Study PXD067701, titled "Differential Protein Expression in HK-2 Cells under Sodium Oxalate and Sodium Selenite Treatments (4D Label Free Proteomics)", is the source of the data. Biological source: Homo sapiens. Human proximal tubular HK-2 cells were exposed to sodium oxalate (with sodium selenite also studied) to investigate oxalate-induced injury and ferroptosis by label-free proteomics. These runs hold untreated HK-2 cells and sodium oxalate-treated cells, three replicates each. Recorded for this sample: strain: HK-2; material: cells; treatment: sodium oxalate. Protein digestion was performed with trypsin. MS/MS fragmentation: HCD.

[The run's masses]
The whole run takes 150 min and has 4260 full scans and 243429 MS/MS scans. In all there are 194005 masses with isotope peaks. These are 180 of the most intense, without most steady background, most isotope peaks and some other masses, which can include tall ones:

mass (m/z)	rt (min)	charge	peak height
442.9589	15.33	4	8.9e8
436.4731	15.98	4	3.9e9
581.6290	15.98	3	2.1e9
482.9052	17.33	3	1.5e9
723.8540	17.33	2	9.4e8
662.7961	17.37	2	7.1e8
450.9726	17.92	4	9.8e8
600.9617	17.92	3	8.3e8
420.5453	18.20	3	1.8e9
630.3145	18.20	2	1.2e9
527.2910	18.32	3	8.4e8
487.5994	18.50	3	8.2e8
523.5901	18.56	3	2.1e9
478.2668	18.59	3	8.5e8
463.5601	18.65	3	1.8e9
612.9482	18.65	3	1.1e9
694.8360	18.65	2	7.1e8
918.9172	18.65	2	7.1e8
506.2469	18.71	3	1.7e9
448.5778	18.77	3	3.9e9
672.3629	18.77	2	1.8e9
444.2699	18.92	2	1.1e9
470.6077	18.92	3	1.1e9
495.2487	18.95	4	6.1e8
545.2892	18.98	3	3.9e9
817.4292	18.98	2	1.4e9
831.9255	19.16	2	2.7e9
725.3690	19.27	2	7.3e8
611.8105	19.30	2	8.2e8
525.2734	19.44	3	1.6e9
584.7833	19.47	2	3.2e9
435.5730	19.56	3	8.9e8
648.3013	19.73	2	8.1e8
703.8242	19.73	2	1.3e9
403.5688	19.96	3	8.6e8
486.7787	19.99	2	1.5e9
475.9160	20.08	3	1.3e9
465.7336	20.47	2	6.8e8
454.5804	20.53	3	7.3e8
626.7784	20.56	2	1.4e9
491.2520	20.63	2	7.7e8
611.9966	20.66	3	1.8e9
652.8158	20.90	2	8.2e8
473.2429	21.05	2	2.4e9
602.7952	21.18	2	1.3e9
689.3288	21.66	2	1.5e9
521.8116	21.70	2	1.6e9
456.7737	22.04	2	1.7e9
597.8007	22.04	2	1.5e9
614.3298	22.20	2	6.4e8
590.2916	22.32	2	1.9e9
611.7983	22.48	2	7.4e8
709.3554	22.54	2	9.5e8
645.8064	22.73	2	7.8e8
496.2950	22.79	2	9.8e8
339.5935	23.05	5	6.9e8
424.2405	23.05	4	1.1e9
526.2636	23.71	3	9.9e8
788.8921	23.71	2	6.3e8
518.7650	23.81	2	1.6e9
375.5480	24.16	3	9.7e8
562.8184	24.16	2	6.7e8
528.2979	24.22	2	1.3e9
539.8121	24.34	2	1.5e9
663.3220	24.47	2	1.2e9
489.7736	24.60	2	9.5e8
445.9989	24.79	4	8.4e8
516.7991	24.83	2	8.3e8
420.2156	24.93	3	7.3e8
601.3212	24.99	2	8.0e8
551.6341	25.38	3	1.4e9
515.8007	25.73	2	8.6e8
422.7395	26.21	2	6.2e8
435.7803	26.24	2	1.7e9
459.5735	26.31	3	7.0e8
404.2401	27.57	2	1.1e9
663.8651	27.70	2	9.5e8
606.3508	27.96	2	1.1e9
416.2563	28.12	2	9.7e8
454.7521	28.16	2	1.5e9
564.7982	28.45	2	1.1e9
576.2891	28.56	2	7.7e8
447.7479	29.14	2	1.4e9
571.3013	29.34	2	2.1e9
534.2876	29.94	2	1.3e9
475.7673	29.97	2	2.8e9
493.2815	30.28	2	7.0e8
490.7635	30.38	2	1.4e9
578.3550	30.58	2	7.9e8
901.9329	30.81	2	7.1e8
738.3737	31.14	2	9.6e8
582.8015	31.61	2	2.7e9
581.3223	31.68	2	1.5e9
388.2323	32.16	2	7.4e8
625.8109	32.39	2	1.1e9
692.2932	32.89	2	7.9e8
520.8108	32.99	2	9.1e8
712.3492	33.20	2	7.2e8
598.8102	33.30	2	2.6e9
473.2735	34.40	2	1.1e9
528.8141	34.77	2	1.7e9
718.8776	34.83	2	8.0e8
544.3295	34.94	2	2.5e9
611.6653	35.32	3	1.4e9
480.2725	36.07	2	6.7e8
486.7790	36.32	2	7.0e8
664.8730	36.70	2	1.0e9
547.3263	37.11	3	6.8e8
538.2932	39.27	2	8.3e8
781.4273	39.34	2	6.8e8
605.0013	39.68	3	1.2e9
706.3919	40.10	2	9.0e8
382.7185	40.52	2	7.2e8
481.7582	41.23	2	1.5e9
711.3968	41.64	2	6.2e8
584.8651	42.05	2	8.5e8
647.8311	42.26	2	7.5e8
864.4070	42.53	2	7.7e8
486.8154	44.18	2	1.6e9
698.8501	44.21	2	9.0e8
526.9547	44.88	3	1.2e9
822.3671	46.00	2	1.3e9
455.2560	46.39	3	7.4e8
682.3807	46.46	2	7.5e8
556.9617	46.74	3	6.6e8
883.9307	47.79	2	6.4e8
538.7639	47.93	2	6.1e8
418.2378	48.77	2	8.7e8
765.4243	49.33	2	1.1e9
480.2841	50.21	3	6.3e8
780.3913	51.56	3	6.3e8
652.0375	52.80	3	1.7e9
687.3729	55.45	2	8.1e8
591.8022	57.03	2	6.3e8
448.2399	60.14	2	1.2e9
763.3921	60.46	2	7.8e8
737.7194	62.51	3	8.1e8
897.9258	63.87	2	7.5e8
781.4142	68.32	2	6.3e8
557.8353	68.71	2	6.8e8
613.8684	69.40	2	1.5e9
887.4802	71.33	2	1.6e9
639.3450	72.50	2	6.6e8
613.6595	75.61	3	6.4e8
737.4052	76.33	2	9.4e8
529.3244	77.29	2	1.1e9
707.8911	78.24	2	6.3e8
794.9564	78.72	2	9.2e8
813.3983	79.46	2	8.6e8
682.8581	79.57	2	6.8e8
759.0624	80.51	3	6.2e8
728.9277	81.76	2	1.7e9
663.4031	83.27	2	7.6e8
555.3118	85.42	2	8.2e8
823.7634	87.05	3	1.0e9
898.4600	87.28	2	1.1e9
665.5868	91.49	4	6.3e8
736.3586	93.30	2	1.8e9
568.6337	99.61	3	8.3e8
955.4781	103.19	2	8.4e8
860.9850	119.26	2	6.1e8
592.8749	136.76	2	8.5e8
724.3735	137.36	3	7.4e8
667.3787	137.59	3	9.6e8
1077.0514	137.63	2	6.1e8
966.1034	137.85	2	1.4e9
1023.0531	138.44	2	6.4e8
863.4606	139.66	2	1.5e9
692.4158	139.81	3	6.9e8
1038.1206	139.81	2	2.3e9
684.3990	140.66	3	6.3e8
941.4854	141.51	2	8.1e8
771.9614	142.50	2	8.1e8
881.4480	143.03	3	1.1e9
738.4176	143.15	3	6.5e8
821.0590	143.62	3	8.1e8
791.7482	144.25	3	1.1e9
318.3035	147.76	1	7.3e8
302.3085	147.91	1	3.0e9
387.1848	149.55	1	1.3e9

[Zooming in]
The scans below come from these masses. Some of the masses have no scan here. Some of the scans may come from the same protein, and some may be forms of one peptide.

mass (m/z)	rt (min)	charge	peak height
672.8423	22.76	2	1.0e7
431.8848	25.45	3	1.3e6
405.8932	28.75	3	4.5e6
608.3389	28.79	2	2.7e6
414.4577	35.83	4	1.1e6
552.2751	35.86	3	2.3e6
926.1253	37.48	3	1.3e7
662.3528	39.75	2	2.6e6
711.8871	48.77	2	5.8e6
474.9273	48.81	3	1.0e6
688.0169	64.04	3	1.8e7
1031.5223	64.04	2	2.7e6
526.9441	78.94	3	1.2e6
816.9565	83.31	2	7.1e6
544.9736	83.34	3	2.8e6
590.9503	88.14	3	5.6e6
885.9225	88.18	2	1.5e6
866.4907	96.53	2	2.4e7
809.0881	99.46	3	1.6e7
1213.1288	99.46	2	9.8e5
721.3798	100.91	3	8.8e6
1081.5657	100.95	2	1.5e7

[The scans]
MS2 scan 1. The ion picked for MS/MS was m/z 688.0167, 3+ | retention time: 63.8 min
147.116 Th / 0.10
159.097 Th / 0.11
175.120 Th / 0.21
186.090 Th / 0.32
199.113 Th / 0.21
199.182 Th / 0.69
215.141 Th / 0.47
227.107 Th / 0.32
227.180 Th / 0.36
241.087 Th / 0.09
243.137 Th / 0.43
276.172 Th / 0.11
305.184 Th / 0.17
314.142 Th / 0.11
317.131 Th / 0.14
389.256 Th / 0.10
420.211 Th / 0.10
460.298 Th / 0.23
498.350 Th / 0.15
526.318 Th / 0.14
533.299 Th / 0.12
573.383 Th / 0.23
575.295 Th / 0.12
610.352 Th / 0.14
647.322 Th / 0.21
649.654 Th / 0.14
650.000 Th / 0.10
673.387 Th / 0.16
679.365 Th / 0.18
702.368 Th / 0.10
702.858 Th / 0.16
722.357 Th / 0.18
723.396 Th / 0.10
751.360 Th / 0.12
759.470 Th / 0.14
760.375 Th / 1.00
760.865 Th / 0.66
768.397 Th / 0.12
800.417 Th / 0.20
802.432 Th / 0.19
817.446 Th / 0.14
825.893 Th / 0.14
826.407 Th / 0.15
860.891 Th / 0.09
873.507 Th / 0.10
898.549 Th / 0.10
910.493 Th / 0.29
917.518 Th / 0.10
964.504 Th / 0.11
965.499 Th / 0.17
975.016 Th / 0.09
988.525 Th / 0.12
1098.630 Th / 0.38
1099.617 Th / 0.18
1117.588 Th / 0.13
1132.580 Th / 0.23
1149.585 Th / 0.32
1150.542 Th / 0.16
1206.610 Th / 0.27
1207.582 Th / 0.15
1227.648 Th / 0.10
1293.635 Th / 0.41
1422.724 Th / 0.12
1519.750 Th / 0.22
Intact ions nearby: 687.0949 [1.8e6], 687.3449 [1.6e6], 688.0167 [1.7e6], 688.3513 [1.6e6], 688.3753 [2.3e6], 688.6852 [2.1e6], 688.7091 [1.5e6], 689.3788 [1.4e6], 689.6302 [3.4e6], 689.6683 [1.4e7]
Rank 1: LIANMPESGPSYEFHLTR - 99%
From: ERO1-like protein alpha (ERO1A, Q96HE7)
Labelled peaks: {"y1": 175.120, "a2": 199.182, "b2": 227.180, "y2": 276.172, "ANM internal": 317.131, "y3": 389.256, "y4": 526.318, "y9 2+": 575.295, "y11 2+": 647.322, "y5": 673.387, "y13-H2O 2+": 751.360, "y13 2+": 760.375, "y6": 802.432, "y14 2+": 825.893, "y7": 965.499, "y9": 1149.585, "y10": 1206.610, "y11": 1293.635, "y13": 1519.750}

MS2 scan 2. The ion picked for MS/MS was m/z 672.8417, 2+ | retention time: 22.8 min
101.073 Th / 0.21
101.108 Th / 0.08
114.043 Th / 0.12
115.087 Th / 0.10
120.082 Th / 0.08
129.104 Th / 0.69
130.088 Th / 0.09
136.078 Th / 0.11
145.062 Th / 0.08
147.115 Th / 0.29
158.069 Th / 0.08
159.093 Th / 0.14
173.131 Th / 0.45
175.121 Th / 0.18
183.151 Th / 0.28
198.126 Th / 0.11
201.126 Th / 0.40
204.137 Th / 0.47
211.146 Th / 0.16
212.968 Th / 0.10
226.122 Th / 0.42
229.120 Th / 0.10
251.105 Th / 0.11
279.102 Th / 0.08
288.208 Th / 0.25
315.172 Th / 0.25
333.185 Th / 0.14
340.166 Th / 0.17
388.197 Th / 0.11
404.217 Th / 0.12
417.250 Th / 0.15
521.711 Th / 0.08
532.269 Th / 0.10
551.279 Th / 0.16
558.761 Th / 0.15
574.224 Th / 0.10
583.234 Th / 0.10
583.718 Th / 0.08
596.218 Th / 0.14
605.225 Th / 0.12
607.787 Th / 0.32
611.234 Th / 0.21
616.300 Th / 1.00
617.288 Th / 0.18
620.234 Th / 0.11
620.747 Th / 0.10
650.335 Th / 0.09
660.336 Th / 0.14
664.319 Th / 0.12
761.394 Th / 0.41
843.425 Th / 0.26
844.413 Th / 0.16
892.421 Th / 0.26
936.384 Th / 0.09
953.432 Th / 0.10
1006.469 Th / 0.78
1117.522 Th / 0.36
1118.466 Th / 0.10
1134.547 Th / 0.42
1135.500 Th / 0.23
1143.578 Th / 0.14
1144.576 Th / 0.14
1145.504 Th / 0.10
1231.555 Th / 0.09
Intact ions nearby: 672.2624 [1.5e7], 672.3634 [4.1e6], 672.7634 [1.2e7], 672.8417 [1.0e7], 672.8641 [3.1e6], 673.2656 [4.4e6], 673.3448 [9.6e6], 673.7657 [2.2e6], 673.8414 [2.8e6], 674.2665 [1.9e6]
Rank 1: LPQNMTQDELR - 99%
From: ELAV-like protein 1 (ELAVL1, Q15717)
Labelled peaks: {"immonium Q": 101.073, "y1": 175.121, "a2": 183.151, "b2": 211.146, "y2": 288.208, "PQN internal": 340.166, "y3": 417.250, "y4": 532.269, "y9-H2O 2+": 558.761, "y10-NH3 2+": 607.787, "y10 2+": 616.300, "y5": 660.336, "precursor-NH3 2+": 664.319, "y6": 761.394, "y7": 892.421, "y8": 1006.469, "y9-NH3": 1117.522, "y9": 1134.547, "y10": 1231.555}

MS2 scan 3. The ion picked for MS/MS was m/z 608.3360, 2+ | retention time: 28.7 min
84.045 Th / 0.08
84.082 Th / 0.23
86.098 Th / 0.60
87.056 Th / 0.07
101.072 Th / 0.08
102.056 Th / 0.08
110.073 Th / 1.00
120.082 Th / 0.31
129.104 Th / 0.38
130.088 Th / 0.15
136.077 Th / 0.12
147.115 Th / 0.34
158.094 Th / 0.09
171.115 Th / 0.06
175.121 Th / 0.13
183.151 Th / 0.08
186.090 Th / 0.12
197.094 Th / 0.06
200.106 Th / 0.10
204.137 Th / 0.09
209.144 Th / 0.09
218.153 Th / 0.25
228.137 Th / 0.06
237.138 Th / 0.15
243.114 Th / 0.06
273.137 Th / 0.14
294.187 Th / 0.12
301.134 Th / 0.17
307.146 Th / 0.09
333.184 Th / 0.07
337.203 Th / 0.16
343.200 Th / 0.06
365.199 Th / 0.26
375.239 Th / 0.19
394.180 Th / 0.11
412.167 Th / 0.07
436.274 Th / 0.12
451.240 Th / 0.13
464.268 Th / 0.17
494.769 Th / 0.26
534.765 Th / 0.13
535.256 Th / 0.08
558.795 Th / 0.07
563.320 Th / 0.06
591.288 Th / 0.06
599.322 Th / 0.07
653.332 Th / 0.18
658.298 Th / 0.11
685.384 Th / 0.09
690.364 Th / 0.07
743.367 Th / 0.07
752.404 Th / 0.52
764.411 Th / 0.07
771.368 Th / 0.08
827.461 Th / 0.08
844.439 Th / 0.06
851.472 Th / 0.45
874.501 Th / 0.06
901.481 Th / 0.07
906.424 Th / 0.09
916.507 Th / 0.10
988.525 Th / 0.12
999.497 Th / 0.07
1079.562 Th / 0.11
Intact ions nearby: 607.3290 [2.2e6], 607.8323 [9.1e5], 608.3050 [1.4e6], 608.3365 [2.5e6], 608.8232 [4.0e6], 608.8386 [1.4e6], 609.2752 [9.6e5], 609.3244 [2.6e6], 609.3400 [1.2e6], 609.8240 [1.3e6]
Rank 1: GGIHVVYDLSR - 99%
From: 5'-nucleotidase (NT5E, P21589)
Labelled peaks: {"immonium L/I": 86.098, "a2": 87.056, "immonium H": 110.073, "immonium Y": 136.077, "y1-NH3": 158.094, "GI internal": 171.115, "y1": 175.121, "HV-CO internal": 209.144, "b3": 228.137, "HV internal": 237.138, "a4": 337.203, "b4": 365.199, "y3": 375.239, "a5": 436.274, "b5": 464.268, "y8 2+": 494.769, "precursor-H2O 2+": 599.322, "y5": 653.332, "y6": 752.404, "y7": 851.472, "y8": 988.525}

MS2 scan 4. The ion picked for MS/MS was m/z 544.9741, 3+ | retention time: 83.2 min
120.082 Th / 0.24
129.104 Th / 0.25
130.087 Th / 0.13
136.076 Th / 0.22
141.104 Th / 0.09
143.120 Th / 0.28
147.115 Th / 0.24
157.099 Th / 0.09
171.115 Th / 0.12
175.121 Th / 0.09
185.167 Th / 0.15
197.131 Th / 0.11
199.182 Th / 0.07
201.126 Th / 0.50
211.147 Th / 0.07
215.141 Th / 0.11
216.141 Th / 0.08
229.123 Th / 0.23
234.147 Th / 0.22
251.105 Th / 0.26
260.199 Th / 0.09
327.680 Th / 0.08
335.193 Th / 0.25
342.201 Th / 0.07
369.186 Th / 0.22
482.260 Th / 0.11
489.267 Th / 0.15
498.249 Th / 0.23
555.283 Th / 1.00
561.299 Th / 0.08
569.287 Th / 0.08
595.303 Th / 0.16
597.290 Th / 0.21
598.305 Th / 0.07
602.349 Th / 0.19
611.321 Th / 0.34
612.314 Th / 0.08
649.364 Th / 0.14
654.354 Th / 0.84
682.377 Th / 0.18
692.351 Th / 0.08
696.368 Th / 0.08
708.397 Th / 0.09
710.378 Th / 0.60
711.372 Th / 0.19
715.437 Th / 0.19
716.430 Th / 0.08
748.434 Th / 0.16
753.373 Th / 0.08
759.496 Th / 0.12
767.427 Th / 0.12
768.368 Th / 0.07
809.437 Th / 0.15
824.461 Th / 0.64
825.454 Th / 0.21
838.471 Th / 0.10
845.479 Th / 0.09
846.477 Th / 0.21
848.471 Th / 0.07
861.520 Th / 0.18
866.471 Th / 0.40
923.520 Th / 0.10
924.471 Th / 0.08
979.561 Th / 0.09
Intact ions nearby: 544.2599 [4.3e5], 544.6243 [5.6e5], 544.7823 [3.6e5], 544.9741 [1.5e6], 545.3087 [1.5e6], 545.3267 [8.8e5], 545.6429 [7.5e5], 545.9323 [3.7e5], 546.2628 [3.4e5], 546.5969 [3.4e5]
Rank 1: LPVGDEVVGIVGYTSK - 99%
From: 5'-nucleotidase (NT5E, P21589)
Labelled peaks: {"y1-H2O": 129.104, "y1-NH3": 130.087, "immonium Y": 136.076, "GI-CO internal": 143.120, "y1": 147.115, "VG internal": 157.099, "GI internal": 171.115, "PV internal": 197.131, "b2": 211.147, "y2-H2O": 216.141, "y2": 234.147, "y6 2+": 327.680, "y3": 335.193, "b5": 482.260, "y4": 498.249, "y5": 555.283, "PVGDEV internal": 597.290, "b6": 611.321, "y6": 654.354, "b7-H2O": 692.351, "b7": 710.378, "y7": 767.427, "b8": 809.437, "y8": 824.461, "a9": 838.471, "b9-H2O": 848.471, "b9": 866.471, "y9": 923.520, "b10": 979.561}

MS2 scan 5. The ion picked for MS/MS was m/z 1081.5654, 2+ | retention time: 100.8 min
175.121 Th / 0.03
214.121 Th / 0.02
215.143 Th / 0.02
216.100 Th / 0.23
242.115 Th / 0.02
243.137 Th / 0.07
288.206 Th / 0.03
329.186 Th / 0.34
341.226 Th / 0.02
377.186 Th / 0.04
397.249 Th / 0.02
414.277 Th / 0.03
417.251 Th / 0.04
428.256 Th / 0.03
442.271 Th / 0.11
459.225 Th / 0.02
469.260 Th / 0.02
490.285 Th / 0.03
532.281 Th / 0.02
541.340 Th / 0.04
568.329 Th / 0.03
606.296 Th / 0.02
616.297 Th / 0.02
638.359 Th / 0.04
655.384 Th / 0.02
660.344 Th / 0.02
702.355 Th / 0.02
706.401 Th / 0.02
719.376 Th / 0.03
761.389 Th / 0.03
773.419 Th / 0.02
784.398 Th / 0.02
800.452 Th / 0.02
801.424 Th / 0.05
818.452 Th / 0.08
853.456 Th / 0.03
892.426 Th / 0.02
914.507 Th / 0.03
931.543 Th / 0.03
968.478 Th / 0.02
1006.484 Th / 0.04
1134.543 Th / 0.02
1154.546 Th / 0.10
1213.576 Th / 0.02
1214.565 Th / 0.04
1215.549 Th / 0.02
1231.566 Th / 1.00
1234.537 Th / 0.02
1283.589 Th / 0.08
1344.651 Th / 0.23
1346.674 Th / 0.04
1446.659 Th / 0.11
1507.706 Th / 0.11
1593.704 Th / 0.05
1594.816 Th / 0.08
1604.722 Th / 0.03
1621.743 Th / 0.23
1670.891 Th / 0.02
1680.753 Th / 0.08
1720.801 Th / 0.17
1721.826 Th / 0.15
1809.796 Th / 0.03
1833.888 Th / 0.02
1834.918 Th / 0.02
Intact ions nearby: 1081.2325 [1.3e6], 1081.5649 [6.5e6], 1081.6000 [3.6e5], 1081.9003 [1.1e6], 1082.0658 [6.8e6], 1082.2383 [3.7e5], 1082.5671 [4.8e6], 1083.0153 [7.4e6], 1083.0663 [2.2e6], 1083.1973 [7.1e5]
Relative to scan 2, the neutral mass is about 817.45 Da heavier. Recurring here: scan 2's y4, y5, y6, y7, y8, y9, y10 and y10 2+.
Rank 1: TNLIVNYLPQNMTQDELR - 99%
From: ELAV-like protein 1 (ELAVL1, Q15717)
Labelled peaks: {"y1": 175.121, "VN internal": 214.121, "EL-CO internal": 215.143, "b2": 216.100, "EL internal": 243.137, "y2": 288.206, "b3": 329.186, "VNY internal": 377.186, "a4": 414.277, "y3": 417.251, "b4": 442.271, "y4": 532.281, "b5": 541.340, "y10 2+": 616.297, "b6-NH3": 638.359, "b6": 655.384, "y5": 660.344, "y6": 761.389, "b7-H2O": 800.452, "b7-NH3": 801.424, "b7": 818.452, "y7": 892.426, "b8-NH3": 914.507, "b8": 931.543, "y8": 1006.484, "y9": 1134.543, "y10-H2O": 1213.576, "y10-NH3": 1214.565, "y10": 1231.566, "y11": 1344.651, "y12": 1507.706, "y13-NH3": 1604.722}

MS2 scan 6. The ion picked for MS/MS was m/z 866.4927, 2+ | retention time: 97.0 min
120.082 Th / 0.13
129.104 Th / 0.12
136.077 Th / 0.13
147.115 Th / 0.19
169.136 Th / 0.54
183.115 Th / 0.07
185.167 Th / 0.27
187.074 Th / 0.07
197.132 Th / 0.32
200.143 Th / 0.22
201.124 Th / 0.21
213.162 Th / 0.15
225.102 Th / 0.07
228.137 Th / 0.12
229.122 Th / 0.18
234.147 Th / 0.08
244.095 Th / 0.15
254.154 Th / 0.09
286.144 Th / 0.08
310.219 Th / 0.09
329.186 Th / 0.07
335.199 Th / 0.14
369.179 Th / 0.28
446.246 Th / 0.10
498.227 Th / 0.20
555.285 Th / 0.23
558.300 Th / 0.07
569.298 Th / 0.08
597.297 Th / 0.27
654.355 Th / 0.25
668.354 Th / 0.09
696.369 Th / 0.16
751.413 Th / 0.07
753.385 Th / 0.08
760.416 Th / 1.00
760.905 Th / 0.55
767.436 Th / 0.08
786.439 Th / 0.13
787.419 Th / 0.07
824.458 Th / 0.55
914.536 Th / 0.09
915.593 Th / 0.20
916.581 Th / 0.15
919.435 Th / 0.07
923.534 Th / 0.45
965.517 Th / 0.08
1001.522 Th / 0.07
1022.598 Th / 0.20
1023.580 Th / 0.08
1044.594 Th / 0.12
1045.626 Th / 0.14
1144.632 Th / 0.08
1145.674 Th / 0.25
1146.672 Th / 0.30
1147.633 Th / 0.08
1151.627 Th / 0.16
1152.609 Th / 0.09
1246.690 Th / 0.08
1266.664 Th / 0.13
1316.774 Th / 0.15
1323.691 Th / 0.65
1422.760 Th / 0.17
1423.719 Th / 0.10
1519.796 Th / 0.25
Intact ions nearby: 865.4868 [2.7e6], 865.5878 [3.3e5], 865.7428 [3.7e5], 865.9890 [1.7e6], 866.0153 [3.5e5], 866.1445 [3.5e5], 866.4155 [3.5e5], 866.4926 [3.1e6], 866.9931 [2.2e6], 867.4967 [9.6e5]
Compared with scan 4, this peptide measures about 99.07 Da heavier. The peaks in common include scan 4's y1, y2, y3, y5, y6, y7, y8 and y9. Moved by the same mass: that scan's b2 to 310.219 (b3 here).
Rank 1: VLPVGDEVVGIVGYTSK - 99%
From: 5'-nucleotidase (NT5E, P21589)
Labelled peaks: {"y1-H2O": 129.104, "immonium Y": 136.077, "y1": 147.115, "PV-CO internal": 169.136, "a2": 185.167, "PV internal": 197.132, "EV-CO internal": 201.124, "b2": 213.162, "EV internal": 229.122, "y2": 234.147, "PVG internal": 254.154, "b3": 310.219, "y3": 335.199, "PVGD internal": 369.179, "PVGDE internal": 498.227, "y5": 555.285, "PVGDEV internal": 597.297, "y6": 654.355, "y15-H2O 2+": 751.413, "y15 2+": 760.416, "y7": 767.436, "y8": 824.458, "y9": 923.534, "b10": 965.517, "y10": 1022.598, "y11": 1151.627, "y12": 1266.664, "y13": 1323.691, "y14": 1422.760, "y15": 1519.796}

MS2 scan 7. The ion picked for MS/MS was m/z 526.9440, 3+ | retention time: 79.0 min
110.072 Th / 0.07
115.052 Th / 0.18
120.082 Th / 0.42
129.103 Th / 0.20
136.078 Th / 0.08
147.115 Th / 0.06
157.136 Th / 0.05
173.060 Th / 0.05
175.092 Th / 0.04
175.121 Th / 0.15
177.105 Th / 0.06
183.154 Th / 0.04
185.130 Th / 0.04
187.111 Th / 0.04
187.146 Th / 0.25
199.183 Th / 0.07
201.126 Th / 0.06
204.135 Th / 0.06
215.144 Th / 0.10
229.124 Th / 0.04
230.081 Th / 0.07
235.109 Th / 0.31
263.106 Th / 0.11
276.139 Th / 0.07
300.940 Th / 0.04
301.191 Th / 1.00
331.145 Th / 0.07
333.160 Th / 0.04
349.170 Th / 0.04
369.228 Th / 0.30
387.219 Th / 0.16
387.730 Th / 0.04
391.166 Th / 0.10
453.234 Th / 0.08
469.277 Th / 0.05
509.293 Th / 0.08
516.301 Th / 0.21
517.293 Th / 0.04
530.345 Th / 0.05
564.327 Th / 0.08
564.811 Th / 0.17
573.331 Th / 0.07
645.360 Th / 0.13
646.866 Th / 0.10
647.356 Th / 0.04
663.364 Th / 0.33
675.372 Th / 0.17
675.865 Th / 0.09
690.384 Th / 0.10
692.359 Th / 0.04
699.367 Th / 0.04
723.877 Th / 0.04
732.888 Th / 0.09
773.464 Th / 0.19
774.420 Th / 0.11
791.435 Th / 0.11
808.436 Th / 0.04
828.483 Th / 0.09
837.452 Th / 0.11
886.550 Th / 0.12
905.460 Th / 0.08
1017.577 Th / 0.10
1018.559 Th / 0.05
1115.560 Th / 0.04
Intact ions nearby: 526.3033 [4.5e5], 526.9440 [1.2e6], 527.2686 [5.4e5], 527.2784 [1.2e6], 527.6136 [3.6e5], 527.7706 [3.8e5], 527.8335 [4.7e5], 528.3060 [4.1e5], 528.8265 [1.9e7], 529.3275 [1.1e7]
Rank 1: GGDGFQMIKDELLR - 99%
From: 5'-nucleotidase (NT5E, P21589)
Labelled peaks: {"b2": 115.052, "immonium F": 120.082, "y1": 175.121, "b3": 230.081, "GFQ internal": 333.160, "y8 2+": 509.293, "y4": 530.345, "y9-H2O 2+": 564.327, "y9-NH3 2+": 564.811, "y9 2+": 573.331, "y5": 645.360, "y10 2+": 646.866, "y11 2+": 675.372, "y12-H2O 2+": 723.877, "y12 2+": 732.888, "y6": 773.464, "y7": 886.550, "y8": 1017.577}

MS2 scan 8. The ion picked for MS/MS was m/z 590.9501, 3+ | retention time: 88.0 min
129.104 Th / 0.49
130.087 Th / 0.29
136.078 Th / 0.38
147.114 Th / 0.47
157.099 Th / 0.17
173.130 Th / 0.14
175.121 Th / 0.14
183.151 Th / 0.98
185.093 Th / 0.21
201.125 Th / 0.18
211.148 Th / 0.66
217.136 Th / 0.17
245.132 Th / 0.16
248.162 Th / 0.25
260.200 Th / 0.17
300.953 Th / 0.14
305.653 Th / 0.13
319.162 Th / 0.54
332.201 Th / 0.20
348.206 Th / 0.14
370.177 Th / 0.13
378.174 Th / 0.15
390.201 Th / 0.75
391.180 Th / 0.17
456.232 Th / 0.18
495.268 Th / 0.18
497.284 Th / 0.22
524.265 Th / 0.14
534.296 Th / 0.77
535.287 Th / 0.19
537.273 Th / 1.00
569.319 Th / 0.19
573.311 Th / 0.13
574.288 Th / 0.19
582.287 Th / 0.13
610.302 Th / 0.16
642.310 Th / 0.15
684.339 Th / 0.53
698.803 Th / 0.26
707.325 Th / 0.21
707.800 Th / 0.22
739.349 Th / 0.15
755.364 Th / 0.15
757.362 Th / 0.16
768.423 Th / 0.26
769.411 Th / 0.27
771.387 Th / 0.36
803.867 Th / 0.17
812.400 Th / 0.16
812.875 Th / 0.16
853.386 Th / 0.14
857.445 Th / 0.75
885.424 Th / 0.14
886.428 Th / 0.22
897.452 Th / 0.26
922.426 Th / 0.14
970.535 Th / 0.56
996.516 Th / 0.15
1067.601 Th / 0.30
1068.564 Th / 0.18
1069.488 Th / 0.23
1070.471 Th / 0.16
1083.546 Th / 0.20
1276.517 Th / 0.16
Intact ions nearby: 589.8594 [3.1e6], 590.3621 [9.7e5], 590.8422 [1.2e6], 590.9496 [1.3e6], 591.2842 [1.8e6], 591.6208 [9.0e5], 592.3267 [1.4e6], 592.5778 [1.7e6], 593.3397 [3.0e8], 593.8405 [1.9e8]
Rank 1: FPLHFDENSFFAGDK - 99%
From: ERO1-like protein alpha (ERO1A, Q96HE7)
Labelled peaks: {"y1-H2O": 129.104, "y1-NH3": 130.087, "y1": 147.114, "a2": 217.136, "b2": 245.132, "y3": 319.162, "PLH internal": 348.206, "b6-H2O 2+": 370.177, "y4": 390.201, "b4": 495.268, "y5": 537.273, "PLHFD internal": 610.302, "y6": 684.339, "y12-NH3 2+": 698.803, "y12 2+": 707.325, "b6-H2O": 739.349, "b13 2+": 755.364, "b6": 757.362, "y7": 771.387, "b14-H2O 2+": 803.867, "b14 2+": 812.875, "y8": 885.424, "b7": 886.428, "b9-H2O": 1069.488, "b9-NH3": 1070.471}

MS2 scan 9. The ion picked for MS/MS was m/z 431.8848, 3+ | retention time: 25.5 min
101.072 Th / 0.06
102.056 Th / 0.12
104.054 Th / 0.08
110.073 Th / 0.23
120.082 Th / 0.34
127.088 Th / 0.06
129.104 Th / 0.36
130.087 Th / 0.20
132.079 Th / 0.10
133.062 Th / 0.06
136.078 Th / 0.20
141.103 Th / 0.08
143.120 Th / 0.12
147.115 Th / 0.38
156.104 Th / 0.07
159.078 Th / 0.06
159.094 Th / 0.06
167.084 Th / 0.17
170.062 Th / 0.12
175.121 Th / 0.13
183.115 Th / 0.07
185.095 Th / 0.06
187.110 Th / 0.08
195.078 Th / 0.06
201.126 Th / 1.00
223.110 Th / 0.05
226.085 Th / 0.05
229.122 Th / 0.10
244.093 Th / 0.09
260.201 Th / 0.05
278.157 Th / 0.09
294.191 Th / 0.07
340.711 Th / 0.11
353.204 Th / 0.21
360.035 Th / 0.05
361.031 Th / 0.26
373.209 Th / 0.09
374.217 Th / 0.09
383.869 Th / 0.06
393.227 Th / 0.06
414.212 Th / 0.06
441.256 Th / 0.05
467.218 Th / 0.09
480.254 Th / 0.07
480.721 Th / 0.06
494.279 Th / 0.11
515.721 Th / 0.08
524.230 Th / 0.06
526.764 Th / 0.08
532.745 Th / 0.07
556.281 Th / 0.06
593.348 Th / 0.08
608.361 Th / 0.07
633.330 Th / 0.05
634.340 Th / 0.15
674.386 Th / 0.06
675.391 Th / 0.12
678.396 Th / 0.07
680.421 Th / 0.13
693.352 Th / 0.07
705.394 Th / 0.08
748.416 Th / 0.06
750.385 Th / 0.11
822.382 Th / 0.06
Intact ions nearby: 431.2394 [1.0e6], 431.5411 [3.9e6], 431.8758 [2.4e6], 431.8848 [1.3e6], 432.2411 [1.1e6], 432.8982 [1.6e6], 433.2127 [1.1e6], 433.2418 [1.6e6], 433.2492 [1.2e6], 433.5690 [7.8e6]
Rank 1: SGPSYEFHLTR - 25%; or something else - 75%
From: ERO1-like protein alpha (ERO1A, Q96HE7), if the peptide is right
Labelled peaks: {"immonium E": 102.056, "immonium H": 110.073, "immonium F": 120.082, "immonium Y": 136.078, "y1": 175.121, "y8 2+": 526.764}

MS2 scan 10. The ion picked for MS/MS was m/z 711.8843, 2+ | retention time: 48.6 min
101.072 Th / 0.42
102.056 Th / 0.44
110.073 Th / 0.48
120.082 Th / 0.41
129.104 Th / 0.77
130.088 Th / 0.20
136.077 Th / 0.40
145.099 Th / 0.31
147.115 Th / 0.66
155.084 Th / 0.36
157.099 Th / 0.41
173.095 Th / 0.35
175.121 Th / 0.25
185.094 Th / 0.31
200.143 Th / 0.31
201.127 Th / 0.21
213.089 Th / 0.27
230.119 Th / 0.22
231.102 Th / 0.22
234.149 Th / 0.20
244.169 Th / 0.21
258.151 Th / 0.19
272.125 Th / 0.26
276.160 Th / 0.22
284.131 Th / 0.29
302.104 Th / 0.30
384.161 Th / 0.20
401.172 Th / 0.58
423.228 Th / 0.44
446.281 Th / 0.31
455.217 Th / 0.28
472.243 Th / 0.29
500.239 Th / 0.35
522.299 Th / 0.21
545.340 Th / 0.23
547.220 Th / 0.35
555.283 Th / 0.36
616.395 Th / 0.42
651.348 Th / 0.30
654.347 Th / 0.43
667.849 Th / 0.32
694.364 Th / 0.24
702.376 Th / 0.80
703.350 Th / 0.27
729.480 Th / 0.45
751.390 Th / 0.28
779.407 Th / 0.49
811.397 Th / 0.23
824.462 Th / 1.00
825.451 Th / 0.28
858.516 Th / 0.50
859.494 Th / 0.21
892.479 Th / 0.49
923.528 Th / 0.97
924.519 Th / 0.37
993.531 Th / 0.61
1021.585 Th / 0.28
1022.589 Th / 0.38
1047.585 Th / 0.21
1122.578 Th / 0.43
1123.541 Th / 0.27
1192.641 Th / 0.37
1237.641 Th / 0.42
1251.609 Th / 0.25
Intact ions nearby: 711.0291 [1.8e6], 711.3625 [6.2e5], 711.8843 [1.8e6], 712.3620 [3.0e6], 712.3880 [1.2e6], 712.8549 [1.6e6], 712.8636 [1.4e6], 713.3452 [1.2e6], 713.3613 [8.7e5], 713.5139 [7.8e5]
Against scan 4, this peptide measures about 210.15 Da lighter. The peaks in common include that scan's y1, y2, y5, y6, y8 and y9. Shifted by that mass: scan 4's b6 to 401.172 (b4 here), b7 to 500.239 (b5 here).
Rank 1: VGDEVVGIVGYTSK - 99%
From: 5'-nucleotidase (NT5E, P21589)
Labelled peaks: {"immonium E": 102.056, "a2": 129.104, "y1-NH3": 130.088, "immonium Y": 136.077, "y1": 147.115, "b2": 157.099, "y2": 234.149, "b3": 272.125, "GDE internal": 302.104, "b4": 401.172, "a5": 472.243, "b5": 500.239, "y5": 555.283, "y6": 654.347, "b8-H2O": 751.390, "y8": 824.462, "y9": 923.528, "y10": 1022.589}

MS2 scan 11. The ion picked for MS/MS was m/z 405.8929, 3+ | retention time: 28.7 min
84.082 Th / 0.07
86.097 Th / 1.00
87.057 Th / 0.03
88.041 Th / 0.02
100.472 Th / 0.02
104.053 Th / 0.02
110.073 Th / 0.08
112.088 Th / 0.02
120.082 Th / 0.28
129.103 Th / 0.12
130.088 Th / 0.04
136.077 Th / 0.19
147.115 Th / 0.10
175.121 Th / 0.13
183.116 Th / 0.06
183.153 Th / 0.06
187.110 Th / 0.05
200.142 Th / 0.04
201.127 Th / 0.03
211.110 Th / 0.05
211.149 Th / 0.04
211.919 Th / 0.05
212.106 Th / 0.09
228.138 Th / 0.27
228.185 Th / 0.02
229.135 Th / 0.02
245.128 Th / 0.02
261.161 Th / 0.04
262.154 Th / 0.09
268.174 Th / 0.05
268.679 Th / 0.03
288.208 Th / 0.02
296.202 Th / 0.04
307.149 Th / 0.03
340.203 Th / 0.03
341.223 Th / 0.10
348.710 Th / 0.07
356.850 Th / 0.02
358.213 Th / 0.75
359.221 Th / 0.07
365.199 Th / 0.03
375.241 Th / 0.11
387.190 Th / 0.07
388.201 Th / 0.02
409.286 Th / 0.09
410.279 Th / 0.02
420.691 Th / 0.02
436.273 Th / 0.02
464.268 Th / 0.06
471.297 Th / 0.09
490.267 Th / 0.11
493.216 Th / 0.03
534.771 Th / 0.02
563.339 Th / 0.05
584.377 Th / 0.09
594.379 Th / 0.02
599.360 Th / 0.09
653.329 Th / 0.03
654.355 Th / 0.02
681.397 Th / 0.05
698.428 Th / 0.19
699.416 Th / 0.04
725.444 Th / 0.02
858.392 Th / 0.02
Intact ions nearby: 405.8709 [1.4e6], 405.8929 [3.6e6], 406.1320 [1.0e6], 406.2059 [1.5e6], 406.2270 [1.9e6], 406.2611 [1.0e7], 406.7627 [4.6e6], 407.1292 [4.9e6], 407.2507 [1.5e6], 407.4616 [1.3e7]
The same neutral mass as scan 3, at another charge and at about the same time. Shared peaks include that scan's b3, b4, b5, y1, y3 and y5.
Rank 1: GGIHVVYDLSR - 99%
From: 5'-nucleotidase (NT5E, P21589)
Labelled peaks: {"immonium L/I": 86.097, "a2": 87.057, "immonium D": 88.041, "immonium H": 110.073, "immonium R-NH3": 112.088, "immonium Y": 136.077, "y1": 175.121, "LS-H2O internal": 183.116, "a3": 200.142, "LS internal": 201.127, "b3": 228.138, "y2-NH3": 245.128, "y2": 262.154, "y3-NH3": 358.213, "b4": 365.199, "y3": 375.241, "a5": 436.273, "b5": 464.268, "y4": 490.267, "b6": 563.339, "y5": 653.329}

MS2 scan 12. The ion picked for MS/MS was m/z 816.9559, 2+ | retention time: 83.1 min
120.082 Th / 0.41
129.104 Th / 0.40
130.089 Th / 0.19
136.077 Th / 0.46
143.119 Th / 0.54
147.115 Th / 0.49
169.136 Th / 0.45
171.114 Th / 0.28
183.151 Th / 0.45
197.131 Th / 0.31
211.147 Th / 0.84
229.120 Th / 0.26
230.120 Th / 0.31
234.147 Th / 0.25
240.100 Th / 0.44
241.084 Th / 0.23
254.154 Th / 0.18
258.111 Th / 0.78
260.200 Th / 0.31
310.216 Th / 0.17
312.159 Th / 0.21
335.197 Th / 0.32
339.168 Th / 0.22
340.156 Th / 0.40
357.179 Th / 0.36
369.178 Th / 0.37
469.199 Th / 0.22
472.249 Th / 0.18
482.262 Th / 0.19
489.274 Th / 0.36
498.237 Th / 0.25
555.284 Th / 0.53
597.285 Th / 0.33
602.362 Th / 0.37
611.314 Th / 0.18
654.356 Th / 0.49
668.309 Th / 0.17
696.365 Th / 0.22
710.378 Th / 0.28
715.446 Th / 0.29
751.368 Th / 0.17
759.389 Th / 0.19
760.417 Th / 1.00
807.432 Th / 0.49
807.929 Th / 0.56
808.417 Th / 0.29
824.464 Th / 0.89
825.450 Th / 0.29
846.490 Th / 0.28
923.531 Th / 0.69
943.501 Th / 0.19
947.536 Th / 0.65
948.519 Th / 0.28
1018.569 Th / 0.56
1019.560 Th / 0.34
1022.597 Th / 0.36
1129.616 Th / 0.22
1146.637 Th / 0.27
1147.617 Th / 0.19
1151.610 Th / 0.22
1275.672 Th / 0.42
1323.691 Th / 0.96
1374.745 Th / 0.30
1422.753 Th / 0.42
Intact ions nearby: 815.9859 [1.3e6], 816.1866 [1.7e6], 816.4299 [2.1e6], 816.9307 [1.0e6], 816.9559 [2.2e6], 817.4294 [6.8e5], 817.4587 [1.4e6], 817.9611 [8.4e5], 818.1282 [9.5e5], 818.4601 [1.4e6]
The same neutral mass as scan 4, at another charge and at about the same time. Recurring here: that scan's b7, y1, y2, y3, y5, y6, y8 and y9.
Rank 1: LPVGDEVVGIVGYTSK - 99%
From: 5'-nucleotidase (NT5E, P21589)
Labelled peaks: {"y1-H2O": 129.104, "y1-NH3": 130.089, "immonium Y": 136.077, "GI-CO internal": 143.119, "y1": 147.115, "PV-CO internal": 169.136, "GI internal": 171.114, "a2": 183.151, "PV internal": 197.131, "b2": 211.147, "EV internal": 229.120, "y2": 234.147, "PVG internal": 254.154, "b3": 310.216, "y3": 335.197, "b5": 482.262, "y5": 555.284, "b6": 611.314, "y6": 654.356, "b7": 710.378, "y15 2+": 760.417, "y8-NH3": 807.432, "y8": 824.464, "y9": 923.531, "y10": 1022.597, "y13": 1323.691, "y14": 1422.753}

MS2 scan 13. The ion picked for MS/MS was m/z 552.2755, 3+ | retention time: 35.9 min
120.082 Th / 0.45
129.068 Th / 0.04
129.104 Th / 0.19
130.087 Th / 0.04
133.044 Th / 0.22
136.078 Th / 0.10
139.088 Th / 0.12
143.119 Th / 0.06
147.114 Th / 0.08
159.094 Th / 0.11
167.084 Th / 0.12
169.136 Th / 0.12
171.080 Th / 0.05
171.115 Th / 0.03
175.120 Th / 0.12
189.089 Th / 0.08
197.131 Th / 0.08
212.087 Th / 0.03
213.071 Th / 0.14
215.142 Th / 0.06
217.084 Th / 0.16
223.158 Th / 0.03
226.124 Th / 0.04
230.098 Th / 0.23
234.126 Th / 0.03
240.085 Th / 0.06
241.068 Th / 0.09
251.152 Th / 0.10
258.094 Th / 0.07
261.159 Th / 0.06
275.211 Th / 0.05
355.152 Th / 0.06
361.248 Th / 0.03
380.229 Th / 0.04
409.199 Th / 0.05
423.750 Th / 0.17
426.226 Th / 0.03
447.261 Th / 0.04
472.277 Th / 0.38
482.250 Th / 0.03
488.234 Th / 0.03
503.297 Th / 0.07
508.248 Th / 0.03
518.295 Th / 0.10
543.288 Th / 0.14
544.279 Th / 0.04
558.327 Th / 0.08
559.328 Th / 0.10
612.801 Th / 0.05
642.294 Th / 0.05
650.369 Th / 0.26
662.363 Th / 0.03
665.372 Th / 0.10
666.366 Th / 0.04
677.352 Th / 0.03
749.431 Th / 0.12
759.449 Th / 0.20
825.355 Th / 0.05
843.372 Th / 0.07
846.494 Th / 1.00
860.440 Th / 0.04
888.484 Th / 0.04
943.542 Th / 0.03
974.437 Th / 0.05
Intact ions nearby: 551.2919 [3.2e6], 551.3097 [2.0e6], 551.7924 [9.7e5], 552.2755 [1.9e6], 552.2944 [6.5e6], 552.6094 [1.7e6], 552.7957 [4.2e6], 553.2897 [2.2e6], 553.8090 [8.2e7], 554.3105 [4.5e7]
Rank 1: LHFDENSFFAGDKK - 98%
From: ERO1-like protein alpha (ERO1A, Q96HE7)
Labelled peaks: {"immonium F": 120.082, "y1-H2O": 129.104, "y1-NH3": 130.087, "y1": 147.114, "a2": 223.158, "b2": 251.152, "y2": 275.211, "y4": 447.261, "y5": 518.295, "b5": 642.294, "y6": 665.372, "b7-H2O": 825.355, "b7": 843.372}

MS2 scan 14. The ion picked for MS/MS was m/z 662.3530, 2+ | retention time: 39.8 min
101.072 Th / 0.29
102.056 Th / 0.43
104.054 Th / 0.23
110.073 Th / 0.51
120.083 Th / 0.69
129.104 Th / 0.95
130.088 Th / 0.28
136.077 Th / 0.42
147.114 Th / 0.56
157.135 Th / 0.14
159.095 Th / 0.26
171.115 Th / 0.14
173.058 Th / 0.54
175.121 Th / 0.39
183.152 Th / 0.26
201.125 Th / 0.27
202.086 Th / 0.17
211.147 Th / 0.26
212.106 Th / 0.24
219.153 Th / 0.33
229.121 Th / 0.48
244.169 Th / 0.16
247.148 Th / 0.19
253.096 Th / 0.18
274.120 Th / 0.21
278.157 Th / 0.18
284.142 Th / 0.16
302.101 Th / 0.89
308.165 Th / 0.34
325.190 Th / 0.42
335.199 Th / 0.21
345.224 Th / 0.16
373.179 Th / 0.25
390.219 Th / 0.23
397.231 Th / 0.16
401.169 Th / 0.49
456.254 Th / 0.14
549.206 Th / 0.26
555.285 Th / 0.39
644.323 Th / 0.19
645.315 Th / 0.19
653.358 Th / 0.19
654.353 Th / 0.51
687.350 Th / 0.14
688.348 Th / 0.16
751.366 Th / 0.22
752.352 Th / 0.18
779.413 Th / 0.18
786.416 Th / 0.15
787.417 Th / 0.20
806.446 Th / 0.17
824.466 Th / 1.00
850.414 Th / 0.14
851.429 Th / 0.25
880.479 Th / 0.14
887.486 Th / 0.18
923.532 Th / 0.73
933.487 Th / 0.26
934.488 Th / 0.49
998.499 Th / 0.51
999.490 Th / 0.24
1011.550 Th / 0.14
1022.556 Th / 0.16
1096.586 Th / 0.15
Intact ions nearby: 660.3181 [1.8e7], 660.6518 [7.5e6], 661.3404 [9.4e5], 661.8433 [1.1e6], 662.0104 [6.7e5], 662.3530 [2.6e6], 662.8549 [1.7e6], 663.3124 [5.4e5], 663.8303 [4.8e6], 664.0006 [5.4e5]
Compared with scan 10, this peptide measures about 99.06 Da lighter. Recurring here: that scan's y1, y5, y6, y8 and y9. Moved by the same mass: that scan's b3 to 173.058 (b2 here), b4 to 302.101 (b3 here), b5 to 401.169 (b4 here).
Rank 1: GDEVVGIVGYTSK - 99%
From: 5'-nucleotidase (NT5E, P21589)
Labelled peaks: {"immonium E": 102.056, "y1-H2O": 129.104, "y1-NH3": 130.088, "immonium Y": 136.077, "y1": 147.114, "b2": 173.058, "b3": 302.101, "y3": 335.199, "a4": 373.179, "b4": 401.169, "y5": 555.285, "y6": 654.353, "y8-H2O": 806.446, "y8": 824.466, "y9": 923.532}

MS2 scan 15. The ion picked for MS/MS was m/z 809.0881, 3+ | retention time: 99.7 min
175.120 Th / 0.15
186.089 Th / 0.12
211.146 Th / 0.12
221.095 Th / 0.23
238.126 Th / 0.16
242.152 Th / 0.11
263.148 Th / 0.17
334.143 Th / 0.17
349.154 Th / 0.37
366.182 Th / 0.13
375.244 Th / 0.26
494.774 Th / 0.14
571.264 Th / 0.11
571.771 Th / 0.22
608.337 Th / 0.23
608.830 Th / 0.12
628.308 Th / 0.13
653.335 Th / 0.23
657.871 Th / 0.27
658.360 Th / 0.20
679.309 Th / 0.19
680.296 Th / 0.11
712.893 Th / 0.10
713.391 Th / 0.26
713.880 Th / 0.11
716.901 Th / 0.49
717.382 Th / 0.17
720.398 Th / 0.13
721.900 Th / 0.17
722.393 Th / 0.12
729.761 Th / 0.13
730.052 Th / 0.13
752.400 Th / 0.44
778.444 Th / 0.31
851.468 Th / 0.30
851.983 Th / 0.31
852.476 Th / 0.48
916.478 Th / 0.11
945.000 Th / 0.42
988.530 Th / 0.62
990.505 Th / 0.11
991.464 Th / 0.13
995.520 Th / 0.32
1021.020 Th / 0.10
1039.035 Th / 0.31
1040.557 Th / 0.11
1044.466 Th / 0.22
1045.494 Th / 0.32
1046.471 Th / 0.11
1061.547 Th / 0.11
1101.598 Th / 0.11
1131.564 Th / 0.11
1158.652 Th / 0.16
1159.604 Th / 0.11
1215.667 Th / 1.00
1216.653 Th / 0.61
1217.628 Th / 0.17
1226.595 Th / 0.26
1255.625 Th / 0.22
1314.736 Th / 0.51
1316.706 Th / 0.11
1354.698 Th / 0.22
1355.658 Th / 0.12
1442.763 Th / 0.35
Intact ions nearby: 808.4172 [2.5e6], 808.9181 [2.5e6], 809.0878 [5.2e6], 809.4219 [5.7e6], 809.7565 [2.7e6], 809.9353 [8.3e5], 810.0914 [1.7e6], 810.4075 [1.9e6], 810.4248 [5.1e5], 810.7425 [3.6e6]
Against scan 3, this peptide measures about 1209.59 Da heavier. The peaks in common include scan 3's y1, y3, y5, y6, y7, y8 and y8 2+.
Rank 1: YGQSTGEFLQVGGIHVVYDLSR - 99%
From: 5'-nucleotidase (NT5E, P21589)
Labelled peaks: {"y1": 175.120, "GQ internal": 186.089, "b2": 221.095, "LQ internal": 242.152, "GEF internal": 334.143, "b3": 349.154, "y3": 375.244, "y8 2+": 494.774, "y11 2+": 608.337, "y5": 653.335, "y12 2+": 657.871, "y13-H2O 2+": 712.893, "y13-NH3 2+": 713.391, "y13 2+": 721.900, "y6": 752.400, "y14 2+": 778.444, "y7": 851.468, "y15 2+": 851.983, "y16 2+": 916.478, "y17 2+": 945.000, "y8": 988.530, "y18 2+": 995.520, "y19 2+": 1039.035, "y9": 1101.598, "y21 2+": 1131.564, "y10": 1158.652, "y11": 1215.667, "y12": 1314.736, "y13": 1442.763}

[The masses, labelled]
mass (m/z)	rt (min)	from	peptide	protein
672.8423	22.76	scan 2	LPQNMTQDELR	ELAVL1
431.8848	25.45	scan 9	SGPSYEFHLTR (only a guess)	ERO1A, if the peptide is right
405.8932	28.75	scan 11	GGIHVVYDLSR	NT5E
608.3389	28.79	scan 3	GGIHVVYDLSR	NT5E
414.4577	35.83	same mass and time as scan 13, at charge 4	LHFDENSFFAGDKK	ERO1A
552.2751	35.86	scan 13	LHFDENSFFAGDKK	ERO1A
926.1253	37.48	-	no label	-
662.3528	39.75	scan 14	GDEVVGIVGYTSK	NT5E
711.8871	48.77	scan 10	VGDEVVGIVGYTSK	NT5E
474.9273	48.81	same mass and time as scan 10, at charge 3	VGDEVVGIVGYTSK	NT5E
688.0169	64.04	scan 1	LIANMPESGPSYEFHLTR	ERO1A
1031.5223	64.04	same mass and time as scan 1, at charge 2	LIANMPESGPSYEFHLTR	ERO1A
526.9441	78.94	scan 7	GGDGFQMIKDELLR	NT5E
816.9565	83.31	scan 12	LPVGDEVVGIVGYTSK	NT5E
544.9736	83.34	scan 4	LPVGDEVVGIVGYTSK	NT5E
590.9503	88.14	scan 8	FPLHFDENSFFAGDK	ERO1A
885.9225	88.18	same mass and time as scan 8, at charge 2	FPLHFDENSFFAGDK	ERO1A
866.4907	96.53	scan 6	VLPVGDEVVGIVGYTSK	NT5E
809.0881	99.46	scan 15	YGQSTGEFLQVGGIHVVYDLSR	NT5E
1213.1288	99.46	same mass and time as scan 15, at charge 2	YGQSTGEFLQVGGIHVVYDLSR	NT5E
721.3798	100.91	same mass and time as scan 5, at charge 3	TNLIVNYLPQNMTQDELR	ELAVL1
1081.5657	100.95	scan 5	TNLIVNYLPQNMTQDELR	ELAVL1

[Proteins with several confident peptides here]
- Scans 1, 8 and 13: 3 peptides of ERO1-like protein alpha (ERO1A, Q96HE7). These scans cover residues 354-369 and 420-437 of its 468 residues. Scan 9 may belong here too.
- Scans 2 and 5: 2 peptides of ELAV-like protein 1 (ELAVL1, Q15717). These scans cover residues 20-37 of its 326 residues.
- Scans 3, 4, 6, 7, 10, 11, 12, 14 and 15: 7 peptides of 5'-nucleotidase (NT5E, P21589). These scans cover residues 163-179, 442-463 and 504-517 of its 574 residues.